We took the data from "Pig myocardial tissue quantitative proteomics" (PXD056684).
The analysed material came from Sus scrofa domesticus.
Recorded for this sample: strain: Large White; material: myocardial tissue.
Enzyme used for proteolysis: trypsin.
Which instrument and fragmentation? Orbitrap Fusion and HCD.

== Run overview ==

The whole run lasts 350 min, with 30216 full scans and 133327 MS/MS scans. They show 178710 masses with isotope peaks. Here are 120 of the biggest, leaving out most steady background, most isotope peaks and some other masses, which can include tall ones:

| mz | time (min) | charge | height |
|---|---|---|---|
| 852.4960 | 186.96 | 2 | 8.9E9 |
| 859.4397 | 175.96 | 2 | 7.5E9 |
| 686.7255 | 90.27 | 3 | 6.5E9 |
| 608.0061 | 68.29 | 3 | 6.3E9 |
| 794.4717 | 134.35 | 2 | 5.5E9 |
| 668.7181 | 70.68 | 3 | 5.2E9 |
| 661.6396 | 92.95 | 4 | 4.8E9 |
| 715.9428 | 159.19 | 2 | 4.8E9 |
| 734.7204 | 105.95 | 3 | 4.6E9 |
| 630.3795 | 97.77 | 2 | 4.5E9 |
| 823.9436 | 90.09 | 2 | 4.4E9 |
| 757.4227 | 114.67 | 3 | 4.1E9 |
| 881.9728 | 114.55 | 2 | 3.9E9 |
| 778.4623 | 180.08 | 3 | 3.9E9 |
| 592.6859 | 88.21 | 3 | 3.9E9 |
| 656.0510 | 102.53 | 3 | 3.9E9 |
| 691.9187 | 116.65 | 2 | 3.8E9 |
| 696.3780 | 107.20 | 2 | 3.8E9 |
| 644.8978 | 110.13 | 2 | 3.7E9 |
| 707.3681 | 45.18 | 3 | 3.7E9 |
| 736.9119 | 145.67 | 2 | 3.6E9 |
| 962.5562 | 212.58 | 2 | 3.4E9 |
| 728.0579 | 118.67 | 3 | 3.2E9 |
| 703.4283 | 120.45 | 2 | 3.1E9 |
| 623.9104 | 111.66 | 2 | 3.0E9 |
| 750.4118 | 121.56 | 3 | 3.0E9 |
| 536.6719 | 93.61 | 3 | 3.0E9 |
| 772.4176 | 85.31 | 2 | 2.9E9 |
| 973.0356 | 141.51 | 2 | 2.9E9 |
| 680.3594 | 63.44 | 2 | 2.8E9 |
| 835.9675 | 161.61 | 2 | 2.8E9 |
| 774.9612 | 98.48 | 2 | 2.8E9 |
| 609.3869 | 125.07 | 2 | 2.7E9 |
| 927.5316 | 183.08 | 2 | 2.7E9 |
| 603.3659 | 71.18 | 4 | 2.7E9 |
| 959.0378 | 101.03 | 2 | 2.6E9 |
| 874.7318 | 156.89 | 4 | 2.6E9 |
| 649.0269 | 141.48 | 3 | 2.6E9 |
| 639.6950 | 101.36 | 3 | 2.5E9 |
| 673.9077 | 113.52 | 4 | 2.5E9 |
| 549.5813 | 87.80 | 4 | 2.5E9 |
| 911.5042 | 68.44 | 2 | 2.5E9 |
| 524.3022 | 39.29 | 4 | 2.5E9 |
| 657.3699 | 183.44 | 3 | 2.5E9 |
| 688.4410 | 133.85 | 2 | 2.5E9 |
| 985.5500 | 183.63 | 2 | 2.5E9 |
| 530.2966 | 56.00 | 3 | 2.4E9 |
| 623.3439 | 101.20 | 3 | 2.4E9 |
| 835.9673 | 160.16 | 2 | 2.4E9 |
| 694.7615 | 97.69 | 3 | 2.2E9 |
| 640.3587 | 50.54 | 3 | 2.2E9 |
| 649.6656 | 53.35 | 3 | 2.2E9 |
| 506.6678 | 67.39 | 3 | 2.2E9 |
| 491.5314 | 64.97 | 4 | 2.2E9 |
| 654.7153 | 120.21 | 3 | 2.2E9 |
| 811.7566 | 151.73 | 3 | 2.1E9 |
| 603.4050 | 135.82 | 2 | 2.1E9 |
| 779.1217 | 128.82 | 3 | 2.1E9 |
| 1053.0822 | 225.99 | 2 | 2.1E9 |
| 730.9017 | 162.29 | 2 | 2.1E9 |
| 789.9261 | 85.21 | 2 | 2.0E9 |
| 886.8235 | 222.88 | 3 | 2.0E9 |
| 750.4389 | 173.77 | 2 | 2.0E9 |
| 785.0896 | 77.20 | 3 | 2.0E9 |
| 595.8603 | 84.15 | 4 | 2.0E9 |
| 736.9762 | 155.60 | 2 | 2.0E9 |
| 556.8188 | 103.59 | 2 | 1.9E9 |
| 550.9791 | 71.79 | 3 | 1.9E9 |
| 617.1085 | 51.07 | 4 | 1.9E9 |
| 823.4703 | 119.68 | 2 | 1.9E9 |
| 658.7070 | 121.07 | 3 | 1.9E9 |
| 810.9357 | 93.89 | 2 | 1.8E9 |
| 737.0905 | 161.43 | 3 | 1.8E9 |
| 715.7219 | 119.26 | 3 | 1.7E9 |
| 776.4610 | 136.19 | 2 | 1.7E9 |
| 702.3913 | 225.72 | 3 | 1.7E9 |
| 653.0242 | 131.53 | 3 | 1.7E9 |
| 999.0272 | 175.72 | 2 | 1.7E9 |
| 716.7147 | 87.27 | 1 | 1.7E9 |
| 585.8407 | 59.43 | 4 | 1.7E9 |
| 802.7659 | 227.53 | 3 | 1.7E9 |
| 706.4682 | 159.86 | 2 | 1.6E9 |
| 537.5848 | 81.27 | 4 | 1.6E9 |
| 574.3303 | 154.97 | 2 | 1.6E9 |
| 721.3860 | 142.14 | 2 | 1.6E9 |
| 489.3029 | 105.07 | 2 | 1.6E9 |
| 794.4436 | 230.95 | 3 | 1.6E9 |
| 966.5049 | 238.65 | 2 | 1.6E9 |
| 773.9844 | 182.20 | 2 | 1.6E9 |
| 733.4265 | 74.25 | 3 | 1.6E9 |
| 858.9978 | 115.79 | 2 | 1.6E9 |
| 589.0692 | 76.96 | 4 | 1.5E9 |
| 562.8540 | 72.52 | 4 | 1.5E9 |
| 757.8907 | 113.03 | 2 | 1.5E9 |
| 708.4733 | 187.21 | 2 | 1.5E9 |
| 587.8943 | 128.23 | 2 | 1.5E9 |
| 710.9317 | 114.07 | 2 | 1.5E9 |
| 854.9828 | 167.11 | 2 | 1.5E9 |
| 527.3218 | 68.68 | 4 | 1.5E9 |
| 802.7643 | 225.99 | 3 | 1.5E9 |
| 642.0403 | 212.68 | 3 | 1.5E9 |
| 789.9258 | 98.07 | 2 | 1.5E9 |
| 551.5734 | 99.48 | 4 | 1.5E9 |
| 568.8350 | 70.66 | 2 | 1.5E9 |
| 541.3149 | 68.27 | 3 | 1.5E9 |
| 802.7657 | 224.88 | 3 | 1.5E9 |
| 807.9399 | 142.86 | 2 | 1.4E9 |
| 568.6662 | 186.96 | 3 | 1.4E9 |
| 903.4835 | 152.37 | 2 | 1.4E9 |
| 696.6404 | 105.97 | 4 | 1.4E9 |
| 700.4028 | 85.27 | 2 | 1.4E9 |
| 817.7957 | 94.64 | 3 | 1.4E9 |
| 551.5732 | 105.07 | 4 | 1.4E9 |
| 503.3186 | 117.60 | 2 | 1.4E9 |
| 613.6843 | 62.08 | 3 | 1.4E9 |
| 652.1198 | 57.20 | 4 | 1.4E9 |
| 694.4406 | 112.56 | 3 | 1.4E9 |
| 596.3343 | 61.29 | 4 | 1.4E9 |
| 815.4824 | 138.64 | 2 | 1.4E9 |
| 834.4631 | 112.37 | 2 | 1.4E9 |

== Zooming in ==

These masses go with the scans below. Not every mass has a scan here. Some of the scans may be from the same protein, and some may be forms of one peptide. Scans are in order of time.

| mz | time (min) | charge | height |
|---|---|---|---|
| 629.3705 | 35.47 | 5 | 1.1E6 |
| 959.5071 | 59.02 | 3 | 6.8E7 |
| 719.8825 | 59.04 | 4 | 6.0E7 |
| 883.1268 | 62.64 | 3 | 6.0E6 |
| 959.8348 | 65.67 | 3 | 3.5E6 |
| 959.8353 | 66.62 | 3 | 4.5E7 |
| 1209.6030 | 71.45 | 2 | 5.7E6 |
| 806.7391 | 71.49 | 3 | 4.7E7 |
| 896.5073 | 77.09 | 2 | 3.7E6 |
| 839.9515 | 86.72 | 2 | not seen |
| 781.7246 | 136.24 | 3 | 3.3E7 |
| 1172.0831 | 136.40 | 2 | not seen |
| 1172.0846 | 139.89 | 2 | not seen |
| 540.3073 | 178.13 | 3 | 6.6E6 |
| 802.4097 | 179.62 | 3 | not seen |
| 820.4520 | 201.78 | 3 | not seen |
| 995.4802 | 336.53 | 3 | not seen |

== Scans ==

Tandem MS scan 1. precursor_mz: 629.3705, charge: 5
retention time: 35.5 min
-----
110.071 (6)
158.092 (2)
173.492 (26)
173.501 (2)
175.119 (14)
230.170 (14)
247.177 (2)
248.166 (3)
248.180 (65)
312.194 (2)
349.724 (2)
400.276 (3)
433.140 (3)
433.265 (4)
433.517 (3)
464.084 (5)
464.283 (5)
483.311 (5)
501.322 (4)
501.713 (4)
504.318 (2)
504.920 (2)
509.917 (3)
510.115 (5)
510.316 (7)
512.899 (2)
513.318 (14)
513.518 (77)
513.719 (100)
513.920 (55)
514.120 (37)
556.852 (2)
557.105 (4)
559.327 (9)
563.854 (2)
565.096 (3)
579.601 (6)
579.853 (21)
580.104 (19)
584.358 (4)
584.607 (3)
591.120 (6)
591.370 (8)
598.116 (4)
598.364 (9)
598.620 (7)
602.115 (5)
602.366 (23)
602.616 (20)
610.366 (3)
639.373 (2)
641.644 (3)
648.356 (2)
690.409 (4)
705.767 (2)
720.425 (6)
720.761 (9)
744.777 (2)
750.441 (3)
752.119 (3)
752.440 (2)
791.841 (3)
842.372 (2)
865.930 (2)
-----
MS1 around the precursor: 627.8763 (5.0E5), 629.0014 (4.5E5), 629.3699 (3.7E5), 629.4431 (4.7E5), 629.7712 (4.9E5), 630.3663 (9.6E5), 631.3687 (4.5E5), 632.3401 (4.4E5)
Possible peptides: unassigned

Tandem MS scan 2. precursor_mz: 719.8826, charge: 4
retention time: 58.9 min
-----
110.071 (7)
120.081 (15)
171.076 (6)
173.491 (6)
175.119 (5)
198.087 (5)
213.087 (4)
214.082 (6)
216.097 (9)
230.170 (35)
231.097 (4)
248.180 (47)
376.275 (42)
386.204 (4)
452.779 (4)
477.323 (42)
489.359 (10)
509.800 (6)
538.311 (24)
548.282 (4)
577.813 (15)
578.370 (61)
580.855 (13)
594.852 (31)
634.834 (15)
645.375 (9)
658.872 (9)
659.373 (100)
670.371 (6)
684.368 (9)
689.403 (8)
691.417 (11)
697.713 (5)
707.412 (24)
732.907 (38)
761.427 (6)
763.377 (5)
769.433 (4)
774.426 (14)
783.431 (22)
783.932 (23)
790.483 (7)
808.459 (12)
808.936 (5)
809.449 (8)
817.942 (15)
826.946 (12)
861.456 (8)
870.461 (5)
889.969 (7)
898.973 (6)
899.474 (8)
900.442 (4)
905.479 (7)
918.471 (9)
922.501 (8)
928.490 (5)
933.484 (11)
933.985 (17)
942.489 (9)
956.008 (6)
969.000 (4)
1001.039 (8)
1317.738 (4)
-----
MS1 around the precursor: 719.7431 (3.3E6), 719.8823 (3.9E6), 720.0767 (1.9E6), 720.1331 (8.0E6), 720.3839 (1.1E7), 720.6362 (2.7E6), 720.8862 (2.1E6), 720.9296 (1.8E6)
Possible peptides:
1) [+229.1629]-TK[+229.1629]SENGLEFTSSGSANTETTK[+229.1629] 99%
Ions assigned: 120.081 (imm. F), 198.087 (NT-18 internal), 213.087 (TE-18 internal), 216.097 (NT internal), 230.170 (whole tag), 231.097 (TE internal), 376.275 (y1), 452.779 (b4^2), 477.323 (y2), 509.800 (b5^2), 538.311 (b6^2), 578.370 (y3), 594.852 (b7^2), 659.373 (b8^2), 689.403 (y4-18), 707.412 (y4), 732.907 (b9^2), 774.426 (b10-18^2), 783.431 (b10^2), 783.932 (b10^2 isotope), 808.459 (y5), 817.942 (b11-18^2), 826.946 (b11^2), 861.456 (b12-18^2), 870.461 (b12^2), 889.969 (b13-18^2), 898.973 (b13^2), 899.474 (b13^2 isotope), 905.479 (y6-17), 922.501 (y6), 933.484 (b14-18^2), 933.985 (b14-17^2), 942.489 (b14^2), 969.000 (b15-18^2), 1317.738 (b8)

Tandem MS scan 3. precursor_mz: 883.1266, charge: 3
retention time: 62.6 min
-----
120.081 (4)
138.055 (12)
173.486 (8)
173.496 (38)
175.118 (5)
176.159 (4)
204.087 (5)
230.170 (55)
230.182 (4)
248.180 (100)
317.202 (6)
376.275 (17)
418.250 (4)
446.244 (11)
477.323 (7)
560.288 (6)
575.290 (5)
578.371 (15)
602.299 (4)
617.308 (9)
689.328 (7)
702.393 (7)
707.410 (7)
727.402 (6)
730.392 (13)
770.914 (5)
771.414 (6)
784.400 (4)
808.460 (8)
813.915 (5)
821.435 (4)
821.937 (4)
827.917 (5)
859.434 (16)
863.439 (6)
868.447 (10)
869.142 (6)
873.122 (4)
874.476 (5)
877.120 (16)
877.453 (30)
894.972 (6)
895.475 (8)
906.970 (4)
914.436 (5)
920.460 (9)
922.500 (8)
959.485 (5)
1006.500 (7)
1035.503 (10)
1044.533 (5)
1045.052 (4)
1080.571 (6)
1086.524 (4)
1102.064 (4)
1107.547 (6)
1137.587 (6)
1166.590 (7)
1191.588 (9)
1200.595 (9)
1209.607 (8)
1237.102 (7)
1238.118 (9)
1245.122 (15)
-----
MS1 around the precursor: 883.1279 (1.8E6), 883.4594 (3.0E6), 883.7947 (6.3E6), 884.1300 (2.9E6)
Against scan 2, this peptide measures about 229.14 Da lighter. Recurring here: that scan's y1, y2, y3, y4, y5 and y6. Moved by the same mass, divided by the ion's charge: that scan's b13^2 to 784.400, b14^2 to 827.917.
Possible peptides:
1) TK[+229.1629]SENGLEFTSSGSANTETTK[+229.1629] 85%
Ions assigned: 120.081 (imm. F), 230.170 (whole tag), 376.275 (y1), 477.323 (y2), 560.288 (y9-18^2), 578.371 (y3), 707.410 (y4), 771.414 (b5-18), 784.400 (b13^2), 808.460 (y5), 827.917 (b14^2), 863.439 (b15^2), 877.120 (parent-18^3), 877.453 (parent-17^3), 920.460 (b16^2), 922.500 (y6), 1035.503 (b18^2), 1080.571 (y8), 1086.524 (y19-17^2), 1137.587 (y9)

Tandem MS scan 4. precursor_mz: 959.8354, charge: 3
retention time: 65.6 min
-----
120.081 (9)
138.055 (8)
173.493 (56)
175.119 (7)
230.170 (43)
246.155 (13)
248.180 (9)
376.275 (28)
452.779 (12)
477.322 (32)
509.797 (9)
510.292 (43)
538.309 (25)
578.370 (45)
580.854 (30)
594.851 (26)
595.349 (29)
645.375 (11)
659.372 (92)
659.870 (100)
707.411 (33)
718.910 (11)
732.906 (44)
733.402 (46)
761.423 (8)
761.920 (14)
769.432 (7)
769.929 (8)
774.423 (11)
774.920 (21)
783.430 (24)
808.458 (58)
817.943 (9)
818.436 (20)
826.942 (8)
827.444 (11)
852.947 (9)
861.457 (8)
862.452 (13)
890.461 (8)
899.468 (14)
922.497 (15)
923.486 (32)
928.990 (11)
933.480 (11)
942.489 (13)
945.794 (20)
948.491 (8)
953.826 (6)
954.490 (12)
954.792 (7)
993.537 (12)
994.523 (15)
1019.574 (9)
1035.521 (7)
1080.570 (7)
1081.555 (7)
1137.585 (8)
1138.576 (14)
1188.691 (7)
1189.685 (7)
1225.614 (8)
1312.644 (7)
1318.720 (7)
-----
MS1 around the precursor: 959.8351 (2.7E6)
Compared with scan 2, this peptide measures about 0.98 Da heavier. The peaks in common include scan 2's b10^2, b11^2, b14^2, y1, y2, y3, y4 and y5. Shifted by that mass: scan 2's y6 to 923.486.
Possible peptides:
1) [+229.1629]-TK[+229.1629]SENGLEFTSSGSAN[+0.9840]TETTK[+229.1629] 98%
Ions assigned: 120.081 (imm. F), 230.170 (whole tag), 376.275 (y1), 452.779 (b4^2), 477.322 (y2), 509.797 (b5^2), 538.309 (b6^2), 578.370 (y3), 594.851 (b7^2), 595.349 (b7^2 isotope), 659.372 (b8^2), 659.870 (b8^2 isotope), 707.411 (y4), 732.906 (b9^2), 733.402 (b9^2 isotope), 774.423 (b10-18^2), 774.920 (b10-17^2), 783.430 (b10^2), 808.458 (y5), 817.943 (b11-18^2), 818.436 (b11-17^2), 826.942 (b11^2), 827.444 (b11^2 isotope), 861.457 (b12-18^2), 890.461 (b13-17^2), 923.486 (y6), 933.480 (b14-18^2), 942.489 (b14^2), 953.826 (parent-18^3), 994.523 (y7), 1035.521 (b16^2), 1081.555 (y8), 1138.576 (y9), 1188.691 (b7), 1189.685 (b7 isotope), 1225.614 (y10), 1312.644 (y11)

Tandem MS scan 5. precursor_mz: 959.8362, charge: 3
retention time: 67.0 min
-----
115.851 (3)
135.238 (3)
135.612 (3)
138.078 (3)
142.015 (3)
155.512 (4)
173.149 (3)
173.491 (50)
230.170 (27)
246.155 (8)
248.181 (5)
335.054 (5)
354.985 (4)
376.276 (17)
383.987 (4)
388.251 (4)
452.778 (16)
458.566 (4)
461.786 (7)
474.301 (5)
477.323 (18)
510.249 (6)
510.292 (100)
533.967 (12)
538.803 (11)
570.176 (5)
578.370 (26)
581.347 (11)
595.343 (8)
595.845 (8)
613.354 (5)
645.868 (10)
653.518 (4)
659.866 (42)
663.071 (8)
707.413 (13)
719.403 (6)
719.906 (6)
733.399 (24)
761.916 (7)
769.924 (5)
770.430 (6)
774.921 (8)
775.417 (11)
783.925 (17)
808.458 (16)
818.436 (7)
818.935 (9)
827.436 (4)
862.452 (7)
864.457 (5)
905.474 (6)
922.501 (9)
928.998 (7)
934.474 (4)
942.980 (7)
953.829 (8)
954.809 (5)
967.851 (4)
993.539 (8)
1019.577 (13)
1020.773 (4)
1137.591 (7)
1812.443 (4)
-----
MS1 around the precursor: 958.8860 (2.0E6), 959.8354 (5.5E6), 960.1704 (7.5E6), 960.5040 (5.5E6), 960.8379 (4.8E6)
The same precursor as scan 4. A modification may sit on another residue here, which would move the fragments between the two sites. The peaks in common include that scan's b4^2, y1, y2, y3, y4 and y5.
Possible peptides:
1) [+229.1629]-TK[+229.1629]SEN[+0.9840]GLEFTSSGSANTETTK[+229.1629] 99%
Ions assigned: 230.170 (whole tag), 376.276 (y1), 452.778 (b4^2), 477.323 (y2), 510.292 (b5^2), 538.803 (b6^2), 578.370 (y3), 595.343 (b7^2), 595.845 (b7^2 isotope), 659.866 (b8^2), 707.413 (y4), 733.399 (b9^2), 774.921 (b10-18^2), 775.417 (b10-17^2), 783.925 (b10^2), 808.458 (y5), 818.436 (b11-18^2), 818.935 (b11-17^2), 827.436 (b11^2), 905.474 (y6-17), 922.501 (y6), 934.474 (b14-17^2), 942.980 (b14^2), 953.829 (parent-18^3), 993.539 (y7), 1019.577 (b5), 1137.591 (y9)

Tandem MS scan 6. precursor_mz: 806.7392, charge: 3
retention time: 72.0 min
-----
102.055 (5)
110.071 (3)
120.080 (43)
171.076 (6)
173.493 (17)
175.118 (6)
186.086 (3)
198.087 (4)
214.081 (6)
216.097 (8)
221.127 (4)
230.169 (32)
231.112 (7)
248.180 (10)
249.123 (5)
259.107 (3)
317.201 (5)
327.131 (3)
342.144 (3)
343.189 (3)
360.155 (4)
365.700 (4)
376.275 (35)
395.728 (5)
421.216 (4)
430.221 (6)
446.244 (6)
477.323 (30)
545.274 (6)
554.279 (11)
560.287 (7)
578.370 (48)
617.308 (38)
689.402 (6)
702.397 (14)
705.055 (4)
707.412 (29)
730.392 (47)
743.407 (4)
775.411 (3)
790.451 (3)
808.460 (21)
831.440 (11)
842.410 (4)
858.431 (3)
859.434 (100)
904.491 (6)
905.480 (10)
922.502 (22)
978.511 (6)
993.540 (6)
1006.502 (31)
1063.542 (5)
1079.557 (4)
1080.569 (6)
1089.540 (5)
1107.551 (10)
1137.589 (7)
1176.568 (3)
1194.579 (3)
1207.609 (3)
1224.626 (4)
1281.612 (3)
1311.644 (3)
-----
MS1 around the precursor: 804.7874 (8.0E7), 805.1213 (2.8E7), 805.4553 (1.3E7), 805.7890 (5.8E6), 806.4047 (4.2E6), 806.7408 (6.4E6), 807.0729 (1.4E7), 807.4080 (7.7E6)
Relative to scan 3, this peptide measures about 229.16 Da lighter. The peaks in common include that scan's y1, y2, y3, y4, y5, y6, y8 and y9.
Possible peptides:
1) [+229.1629]-SENGLEFTSSGSANTETTK[+229.1629] 99%
Ions assigned: 102.055 (imm. E), 120.080 (imm. F), 186.086 (AN internal), 198.087 (NT-18 internal), 216.097 (NT internal), 221.127 (FT-28 internal), 230.169 (whole tag), 231.112 (FT-18 internal), 249.123 (FT internal), 317.201 (b1), 376.275 (y1), 395.728 (y5-18^2), 446.244 (b2), 477.323 (y2), 560.287 (b3), 578.370 (y3), 617.308 (b4), 689.402 (y4-18), 702.397 (a5), 707.412 (y4), 730.392 (b5), 790.451 (y5-18), 808.460 (y5), 831.440 (a6), 842.410 (b6-17), 859.434 (b6), 904.491 (y6-18), 905.480 (y6-17), 922.502 (y6), 978.511 (a7), 993.540 (y7), 1006.502 (b7), 1063.542 (y8-17), 1079.557 (a8), 1080.569 (y8), 1089.540 (b8-18), 1107.551 (b8), 1137.589 (y9), 1176.568 (b9-18), 1194.579 (b9), 1207.609 (y10-17), 1224.626 (y10), 1281.612 (b10)

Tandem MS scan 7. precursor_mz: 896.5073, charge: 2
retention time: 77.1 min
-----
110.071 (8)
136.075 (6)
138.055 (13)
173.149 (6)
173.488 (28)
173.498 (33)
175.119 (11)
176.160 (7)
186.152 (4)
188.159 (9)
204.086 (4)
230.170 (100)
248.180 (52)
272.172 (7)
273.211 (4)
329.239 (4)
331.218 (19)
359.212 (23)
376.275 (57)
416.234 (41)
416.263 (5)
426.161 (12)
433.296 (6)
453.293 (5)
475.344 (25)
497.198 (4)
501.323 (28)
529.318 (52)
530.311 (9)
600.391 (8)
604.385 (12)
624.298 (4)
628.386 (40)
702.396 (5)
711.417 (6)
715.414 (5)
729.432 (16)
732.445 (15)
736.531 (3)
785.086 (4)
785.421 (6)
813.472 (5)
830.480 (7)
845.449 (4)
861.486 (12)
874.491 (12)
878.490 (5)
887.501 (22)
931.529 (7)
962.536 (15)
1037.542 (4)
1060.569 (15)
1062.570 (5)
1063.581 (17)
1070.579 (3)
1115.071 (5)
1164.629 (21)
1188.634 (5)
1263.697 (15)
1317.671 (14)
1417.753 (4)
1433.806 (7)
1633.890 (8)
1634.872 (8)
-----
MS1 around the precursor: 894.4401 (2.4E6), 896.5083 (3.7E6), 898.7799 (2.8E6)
Possible peptides:
1) [+229.1629]-EGIVTTTEQEVK[+229.1629] 99%
Ions assigned: 230.170 (whole tag), 331.218 (a1), 359.212 (b1), 376.275 (y1), 416.234 (b2), 475.344 (y2), 501.323 (a3), 529.318 (b3), 600.391 (a4), 604.385 (y3), 628.386 (b4), 711.417 (b5-18), 715.414 (y4-17), 729.432 (b5), 732.445 (y4), 830.480 (b6), 861.486 (y5), 887.501 (parent-18^2), 931.529 (b7), 962.536 (y6), 1060.569 (b8), 1063.581 (y7), 1164.629 (y8), 1188.634 (b9), 1263.697 (y9), 1317.671 (b10), 1433.806 (y11)

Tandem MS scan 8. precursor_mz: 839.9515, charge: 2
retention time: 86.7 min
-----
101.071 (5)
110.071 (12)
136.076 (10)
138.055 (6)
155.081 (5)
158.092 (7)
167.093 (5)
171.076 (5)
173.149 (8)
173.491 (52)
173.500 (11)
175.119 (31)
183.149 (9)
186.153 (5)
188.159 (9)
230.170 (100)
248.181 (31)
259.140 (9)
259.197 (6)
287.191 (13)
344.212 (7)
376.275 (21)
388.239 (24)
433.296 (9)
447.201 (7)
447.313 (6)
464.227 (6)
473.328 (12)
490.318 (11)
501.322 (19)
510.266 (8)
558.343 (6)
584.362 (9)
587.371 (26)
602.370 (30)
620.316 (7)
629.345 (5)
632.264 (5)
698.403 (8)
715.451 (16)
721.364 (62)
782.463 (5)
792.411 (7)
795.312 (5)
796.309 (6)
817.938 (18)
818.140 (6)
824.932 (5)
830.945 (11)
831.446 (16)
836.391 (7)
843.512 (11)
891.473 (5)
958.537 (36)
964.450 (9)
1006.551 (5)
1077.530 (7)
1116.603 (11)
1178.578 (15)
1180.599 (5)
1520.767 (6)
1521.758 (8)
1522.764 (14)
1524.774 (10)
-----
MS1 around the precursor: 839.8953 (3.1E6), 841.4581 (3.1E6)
Possible peptides:
1) [+229.1629]-GTITIQDTGVGMTR 99%
Ions assigned: 101.071 (imm. Q), 158.092 (y1-17), 175.119 (y1), 230.170 (whole tag), 259.140 (y2-17), 259.197 (a1), 287.191 (b1), 388.239 (b2), 447.201 (y4-17), 464.227 (y4), 473.328 (a3), 501.322 (b3), 584.362 (b4-18), 602.370 (b4), 620.316 (y6), 715.451 (b5), 721.364 (y7), 830.945 (parent-18^2), 831.446 (parent-17^2), 836.391 (y8), 843.512 (b6), 958.537 (b7), 964.450 (y9), 1077.530 (y10), 1116.603 (b9), 1178.578 (y11)

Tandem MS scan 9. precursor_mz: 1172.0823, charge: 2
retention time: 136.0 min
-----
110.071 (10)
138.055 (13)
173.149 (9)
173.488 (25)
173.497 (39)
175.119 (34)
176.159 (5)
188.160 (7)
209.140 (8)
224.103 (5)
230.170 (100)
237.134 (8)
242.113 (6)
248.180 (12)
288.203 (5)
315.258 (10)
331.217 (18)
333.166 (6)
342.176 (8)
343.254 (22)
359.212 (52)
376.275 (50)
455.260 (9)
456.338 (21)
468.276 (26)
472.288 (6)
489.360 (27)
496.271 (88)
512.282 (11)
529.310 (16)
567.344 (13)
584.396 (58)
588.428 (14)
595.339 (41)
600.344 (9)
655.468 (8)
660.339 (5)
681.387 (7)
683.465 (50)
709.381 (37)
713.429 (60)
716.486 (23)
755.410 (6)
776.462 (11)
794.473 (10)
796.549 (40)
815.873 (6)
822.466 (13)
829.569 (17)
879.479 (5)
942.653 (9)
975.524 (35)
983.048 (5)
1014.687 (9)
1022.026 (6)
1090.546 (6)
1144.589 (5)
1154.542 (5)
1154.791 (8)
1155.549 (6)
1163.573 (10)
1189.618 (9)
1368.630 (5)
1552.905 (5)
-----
Possible peptides:
1) [+229.1629]-EHVNLGC[+57.0215]DVDFDIAGPSIR 99%
Ions assigned: 110.071 (imm. H), 175.119 (y1), 209.140 (HV-28 internal), 224.103 (GPS-18 internal), 230.170 (whole tag), 237.134 (HV internal), 242.113 (GPS internal), 288.203 (y2), 331.217 (a1), 359.212 (b1), 455.260 (y4-17), 468.276 (a2), 472.288 (y4), 496.271 (b2), 512.282 (y5-17), 529.310 (y5), 567.344 (a3), 595.339 (b3), 600.344 (y6), 681.387 (a4), 709.381 (b4), 713.429 (y7), 794.473 (a5), 815.873 (b12^2), 822.466 (b5), 879.479 (b6), 975.524 (y9), 1090.546 (y10), 1154.542 (b8), 1155.549 (b8 isotope), 1163.573 (parent-17^2), 1189.618 (y11), 1368.630 (b10)

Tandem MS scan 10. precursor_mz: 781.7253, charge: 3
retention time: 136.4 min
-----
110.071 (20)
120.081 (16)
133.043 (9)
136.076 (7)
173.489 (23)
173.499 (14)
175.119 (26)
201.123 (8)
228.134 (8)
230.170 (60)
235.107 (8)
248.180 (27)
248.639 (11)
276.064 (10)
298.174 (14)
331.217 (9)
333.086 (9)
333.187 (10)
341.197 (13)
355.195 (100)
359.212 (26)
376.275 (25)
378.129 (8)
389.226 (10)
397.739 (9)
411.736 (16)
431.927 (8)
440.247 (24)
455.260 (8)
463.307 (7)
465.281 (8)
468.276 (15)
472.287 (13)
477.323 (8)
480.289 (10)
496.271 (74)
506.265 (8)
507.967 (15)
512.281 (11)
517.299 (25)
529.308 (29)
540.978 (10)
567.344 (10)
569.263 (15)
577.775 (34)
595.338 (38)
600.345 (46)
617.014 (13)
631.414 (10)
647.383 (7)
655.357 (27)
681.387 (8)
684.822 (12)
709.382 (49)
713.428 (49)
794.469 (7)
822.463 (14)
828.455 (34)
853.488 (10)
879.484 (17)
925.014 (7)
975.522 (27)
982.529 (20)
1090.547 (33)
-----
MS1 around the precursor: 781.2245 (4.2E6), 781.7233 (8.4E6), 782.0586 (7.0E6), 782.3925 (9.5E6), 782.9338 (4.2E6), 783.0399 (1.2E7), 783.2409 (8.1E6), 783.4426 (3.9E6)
Same neutral mass as scan 9, in a different charge state and at about the same time. The peaks in common include that scan's b6, y1, y4, y5, y6, y7, y9 and y10.
Possible peptides:
1) [+229.1629]-EHVNLGC[+57.0215]DVDFDIAGPSIR 99%
Ions assigned: 110.071 (imm. H), 120.081 (imm. F), 133.043 (imm. C(cam)), 175.119 (y1), 201.123 (SI internal), 228.134 (y4-17^2), 230.170 (whole tag), 248.639 (b2^2), 276.064 (C[+57.0215]D internal), 298.174 (b3^2), 331.217 (a1), 333.086 (GC[+57.0215]D internal), 355.195 (b4^2), 359.212 (b1), 378.129 (DFD internal), 411.736 (b5^2), 440.247 (b6^2), 455.260 (y4-17), 468.276 (a2), 472.287 (y4), 496.271 (b2), 512.281 (y5-17), 529.308 (y5), 567.344 (a3), 569.263 (b8-17^2), 577.775 (b8^2), 595.338 (b3), 600.345 (y6), 681.387 (a4), 684.822 (b10^2), 709.382 (b4), 713.428 (y7), 794.469 (a5), 822.463 (b5), 828.455 (y8), 879.484 (b6), 975.522 (y9), 1090.547 (y10)

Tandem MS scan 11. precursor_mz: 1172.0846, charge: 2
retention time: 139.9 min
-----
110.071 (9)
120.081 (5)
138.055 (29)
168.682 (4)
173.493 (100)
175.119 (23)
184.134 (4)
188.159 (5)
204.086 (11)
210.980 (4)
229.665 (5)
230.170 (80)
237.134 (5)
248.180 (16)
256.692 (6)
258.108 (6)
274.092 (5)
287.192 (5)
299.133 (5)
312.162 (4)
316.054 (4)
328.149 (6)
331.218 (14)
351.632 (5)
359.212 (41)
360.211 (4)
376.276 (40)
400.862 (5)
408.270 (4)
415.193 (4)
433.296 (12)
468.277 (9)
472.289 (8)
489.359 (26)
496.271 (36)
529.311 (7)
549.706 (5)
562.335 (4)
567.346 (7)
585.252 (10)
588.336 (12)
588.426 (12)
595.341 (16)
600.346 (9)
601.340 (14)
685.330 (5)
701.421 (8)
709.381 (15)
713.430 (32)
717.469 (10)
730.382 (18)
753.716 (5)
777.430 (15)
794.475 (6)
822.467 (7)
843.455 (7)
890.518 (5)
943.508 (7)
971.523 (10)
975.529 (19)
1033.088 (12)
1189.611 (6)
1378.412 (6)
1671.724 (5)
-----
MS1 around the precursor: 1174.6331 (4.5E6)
Same neutral mass as scan 10, at another charge, but 3 min later. Shared peaks include that scan's b4, b5, y1, y4, y5, y6, y7 and y9.
Possible peptides:
1) [+229.1629]-EHVNLGC[+57.0215]DVDFDIAGPSIR 99%
Ions assigned: 110.071 (imm. H), 120.081 (imm. F), 175.119 (y1), 230.170 (whole tag), 331.218 (a1), 359.212 (b1), 468.277 (a2), 472.289 (y4), 496.271 (b2), 529.311 (y5), 567.346 (a3), 595.341 (b3), 600.346 (y6), 709.381 (b4), 713.430 (y7), 794.475 (a5), 822.467 (b5), 975.529 (y9), 1189.611 (y11)

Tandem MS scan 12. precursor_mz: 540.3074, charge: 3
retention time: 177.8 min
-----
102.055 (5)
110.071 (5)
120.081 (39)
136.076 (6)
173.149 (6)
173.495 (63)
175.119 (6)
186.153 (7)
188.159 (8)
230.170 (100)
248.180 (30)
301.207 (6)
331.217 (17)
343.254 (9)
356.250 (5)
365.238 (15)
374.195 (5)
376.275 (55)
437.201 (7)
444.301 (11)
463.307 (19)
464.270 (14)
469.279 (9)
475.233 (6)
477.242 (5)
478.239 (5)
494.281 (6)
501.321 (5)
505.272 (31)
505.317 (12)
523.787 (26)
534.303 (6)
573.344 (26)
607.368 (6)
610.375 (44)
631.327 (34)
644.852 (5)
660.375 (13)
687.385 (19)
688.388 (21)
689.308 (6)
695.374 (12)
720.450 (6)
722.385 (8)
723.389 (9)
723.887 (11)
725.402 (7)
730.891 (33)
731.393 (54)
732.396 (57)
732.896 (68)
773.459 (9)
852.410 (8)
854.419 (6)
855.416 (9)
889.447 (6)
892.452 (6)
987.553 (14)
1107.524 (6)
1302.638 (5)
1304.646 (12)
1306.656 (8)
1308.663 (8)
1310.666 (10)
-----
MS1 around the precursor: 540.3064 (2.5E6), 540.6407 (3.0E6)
Possible peptides:
1) [+229.1629]-TVASATTANEIRR 90%
Ions assigned: 102.055 (imm. E), 175.119 (y1), 230.170 (whole tag), 331.217 (b1), 444.301 (y3), 501.321 (b3), 534.303 (parent-18^3), 573.344 (y4), 644.852 (y12^2), 687.385 (y5)

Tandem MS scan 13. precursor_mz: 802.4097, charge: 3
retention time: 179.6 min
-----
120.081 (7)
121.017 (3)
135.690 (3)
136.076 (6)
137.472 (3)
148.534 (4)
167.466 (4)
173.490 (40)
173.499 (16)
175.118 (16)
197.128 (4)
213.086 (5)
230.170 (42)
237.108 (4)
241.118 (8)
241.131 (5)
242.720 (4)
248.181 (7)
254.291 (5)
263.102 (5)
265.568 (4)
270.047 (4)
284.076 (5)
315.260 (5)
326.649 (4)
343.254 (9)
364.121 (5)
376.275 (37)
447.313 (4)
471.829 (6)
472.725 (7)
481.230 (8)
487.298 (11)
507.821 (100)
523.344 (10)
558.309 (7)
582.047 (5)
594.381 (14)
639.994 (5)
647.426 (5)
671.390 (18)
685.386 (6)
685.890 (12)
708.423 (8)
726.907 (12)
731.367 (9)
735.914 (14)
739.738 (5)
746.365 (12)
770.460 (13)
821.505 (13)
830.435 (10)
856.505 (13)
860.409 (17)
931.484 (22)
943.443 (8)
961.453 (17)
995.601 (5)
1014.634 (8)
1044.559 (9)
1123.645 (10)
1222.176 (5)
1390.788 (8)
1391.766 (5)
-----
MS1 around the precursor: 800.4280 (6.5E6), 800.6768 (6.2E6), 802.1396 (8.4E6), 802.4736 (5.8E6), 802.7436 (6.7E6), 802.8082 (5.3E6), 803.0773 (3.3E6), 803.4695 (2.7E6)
Possible peptides:
1) [+229.1629]-WNTDNTLGTEITVEDQLAR 99%
Ions assigned: 175.118 (y1), 230.170 (whole tag), 487.298 (y4), 731.367 (y6), 746.365 (b4), 830.435 (y7), 860.409 (b5), 931.484 (y8), 943.443 (b6-18), 961.453 (b6), 1044.559 (y9)

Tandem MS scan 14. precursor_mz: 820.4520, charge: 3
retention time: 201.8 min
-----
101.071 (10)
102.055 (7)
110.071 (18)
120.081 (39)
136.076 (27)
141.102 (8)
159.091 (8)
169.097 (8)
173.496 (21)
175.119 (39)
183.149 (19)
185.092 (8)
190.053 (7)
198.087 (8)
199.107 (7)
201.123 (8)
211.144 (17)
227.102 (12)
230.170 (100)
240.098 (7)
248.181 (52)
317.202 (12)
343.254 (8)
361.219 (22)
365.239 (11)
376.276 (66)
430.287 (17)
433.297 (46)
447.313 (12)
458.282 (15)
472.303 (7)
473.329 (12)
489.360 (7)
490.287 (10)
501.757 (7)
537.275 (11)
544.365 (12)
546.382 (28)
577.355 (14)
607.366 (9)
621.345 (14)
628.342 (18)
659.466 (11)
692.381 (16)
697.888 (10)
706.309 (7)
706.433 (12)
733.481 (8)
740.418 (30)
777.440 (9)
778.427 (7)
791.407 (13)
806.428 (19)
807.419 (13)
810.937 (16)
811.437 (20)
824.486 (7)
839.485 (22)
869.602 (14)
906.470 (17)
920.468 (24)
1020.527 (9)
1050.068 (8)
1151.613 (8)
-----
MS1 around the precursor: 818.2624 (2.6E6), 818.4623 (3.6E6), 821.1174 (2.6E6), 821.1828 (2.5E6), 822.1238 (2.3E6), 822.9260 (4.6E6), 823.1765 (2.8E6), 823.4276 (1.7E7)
Possible peptides:
1) [+229.1629]-SIFYVPEMK[+229.1629]PSVFDVSR 99%
Ions assigned: 102.055 (imm. E), 120.081 (imm. F), 136.076 (imm. Y), 175.119 (y1), 230.170 (whole tag), 317.202 (b1), 361.219 (y3), 430.287 (b2), 577.355 (b3), 697.888 (y10^2), 740.418 (b4), 777.440 (b9^2), 791.407 (y7-18), 810.937 (y12^2), 811.437 (y12^2 isotope), 839.485 (b5), 906.470 (y8), 1050.068 (b14^2)

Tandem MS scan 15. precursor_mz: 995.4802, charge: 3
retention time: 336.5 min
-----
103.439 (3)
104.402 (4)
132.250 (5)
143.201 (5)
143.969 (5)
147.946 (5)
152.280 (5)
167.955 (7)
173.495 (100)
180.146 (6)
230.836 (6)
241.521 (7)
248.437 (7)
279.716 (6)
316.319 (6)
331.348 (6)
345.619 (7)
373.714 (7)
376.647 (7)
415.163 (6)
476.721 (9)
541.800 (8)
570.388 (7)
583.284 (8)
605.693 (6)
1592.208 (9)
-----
Possible peptides: no reliable match

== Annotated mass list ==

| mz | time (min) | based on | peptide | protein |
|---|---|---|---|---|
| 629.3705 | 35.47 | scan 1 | unlabelled | - |
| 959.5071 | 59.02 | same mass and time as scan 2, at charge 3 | [+229.1629]-TK[+229.1629]SENGLEFTSSGSANTETTK[+229.1629] | VDAC1 |
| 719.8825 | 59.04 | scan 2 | [+229.1629]-TK[+229.1629]SENGLEFTSSGSANTETTK[+229.1629] | VDAC1 |
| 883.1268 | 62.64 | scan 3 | TK[+229.1629]SENGLEFTSSGSANTETTK[+229.1629] | VDAC1 |
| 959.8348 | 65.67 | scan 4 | [+229.1629]-TK[+229.1629]SENGLEFTSSGSAN[+0.9840]TETTK[+229.1629] | VDAC1 |
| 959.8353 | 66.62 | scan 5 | [+229.1629]-TK[+229.1629]SEN[+0.9840]GLEFTSSGSANTETTK[+229.1629] | VDAC1 |
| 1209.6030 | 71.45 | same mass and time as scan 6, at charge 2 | [+229.1629]-SENGLEFTSSGSANTETTK[+229.1629] | VDAC1 |
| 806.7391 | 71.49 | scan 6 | [+229.1629]-SENGLEFTSSGSANTETTK[+229.1629] | VDAC1 |
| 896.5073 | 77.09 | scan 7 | [+229.1629]-EGIVTTTEQEVK[+229.1629] | Heat shock protein 75 kDa, mitochondrial (A0A4X1VUS4) |
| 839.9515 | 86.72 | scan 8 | [+229.1629]-GTITIQDTGVGMTR | Heat shock protein 75 kDa, mitochondrial (A0A4X1VUS4) |
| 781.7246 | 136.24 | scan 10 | [+229.1629]-EHVNLGC[+57.0215]DVDFDIAGPSIR | VDAC1 |
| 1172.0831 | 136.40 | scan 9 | [+229.1629]-EHVNLGC[+57.0215]DVDFDIAGPSIR | VDAC1 |
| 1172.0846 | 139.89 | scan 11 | [+229.1629]-EHVNLGC[+57.0215]DVDFDIAGPSIR | VDAC1 |
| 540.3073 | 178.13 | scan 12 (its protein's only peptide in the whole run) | [+229.1629]-TVASATTANEIRR | RALBP1 associated Eps domain containing 1 (A0A8D1DE61) (rests on one peptide) |
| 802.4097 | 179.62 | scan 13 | [+229.1629]-WNTDNTLGTEITVEDQLAR | VDAC1 |
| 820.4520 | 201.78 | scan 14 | [+229.1629]-SIFYVPEMK[+229.1629]PSVFDVSR | Heat shock protein 75 kDa, mitochondrial (A0A4X1VUS4) |
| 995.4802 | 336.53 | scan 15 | unlabelled | - |

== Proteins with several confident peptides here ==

- Scans 2, 3, 4, 5, 6, 9, 10, 11 and 13: 4 peptides of Non-selective voltage-gated ion channel VDAC1 (VDAC1, Q9MZ16). These scans cover residues 33-53, 75-93 and 121-139 of its 283 residues.
- Scans 7, 8 and 14: 3 peptides of Heat shock protein 75 kDa, mitochondrial (A0A4X1VUS4). These scans cover residues 150-163, 339-355 and 448-459 of its 793 residues.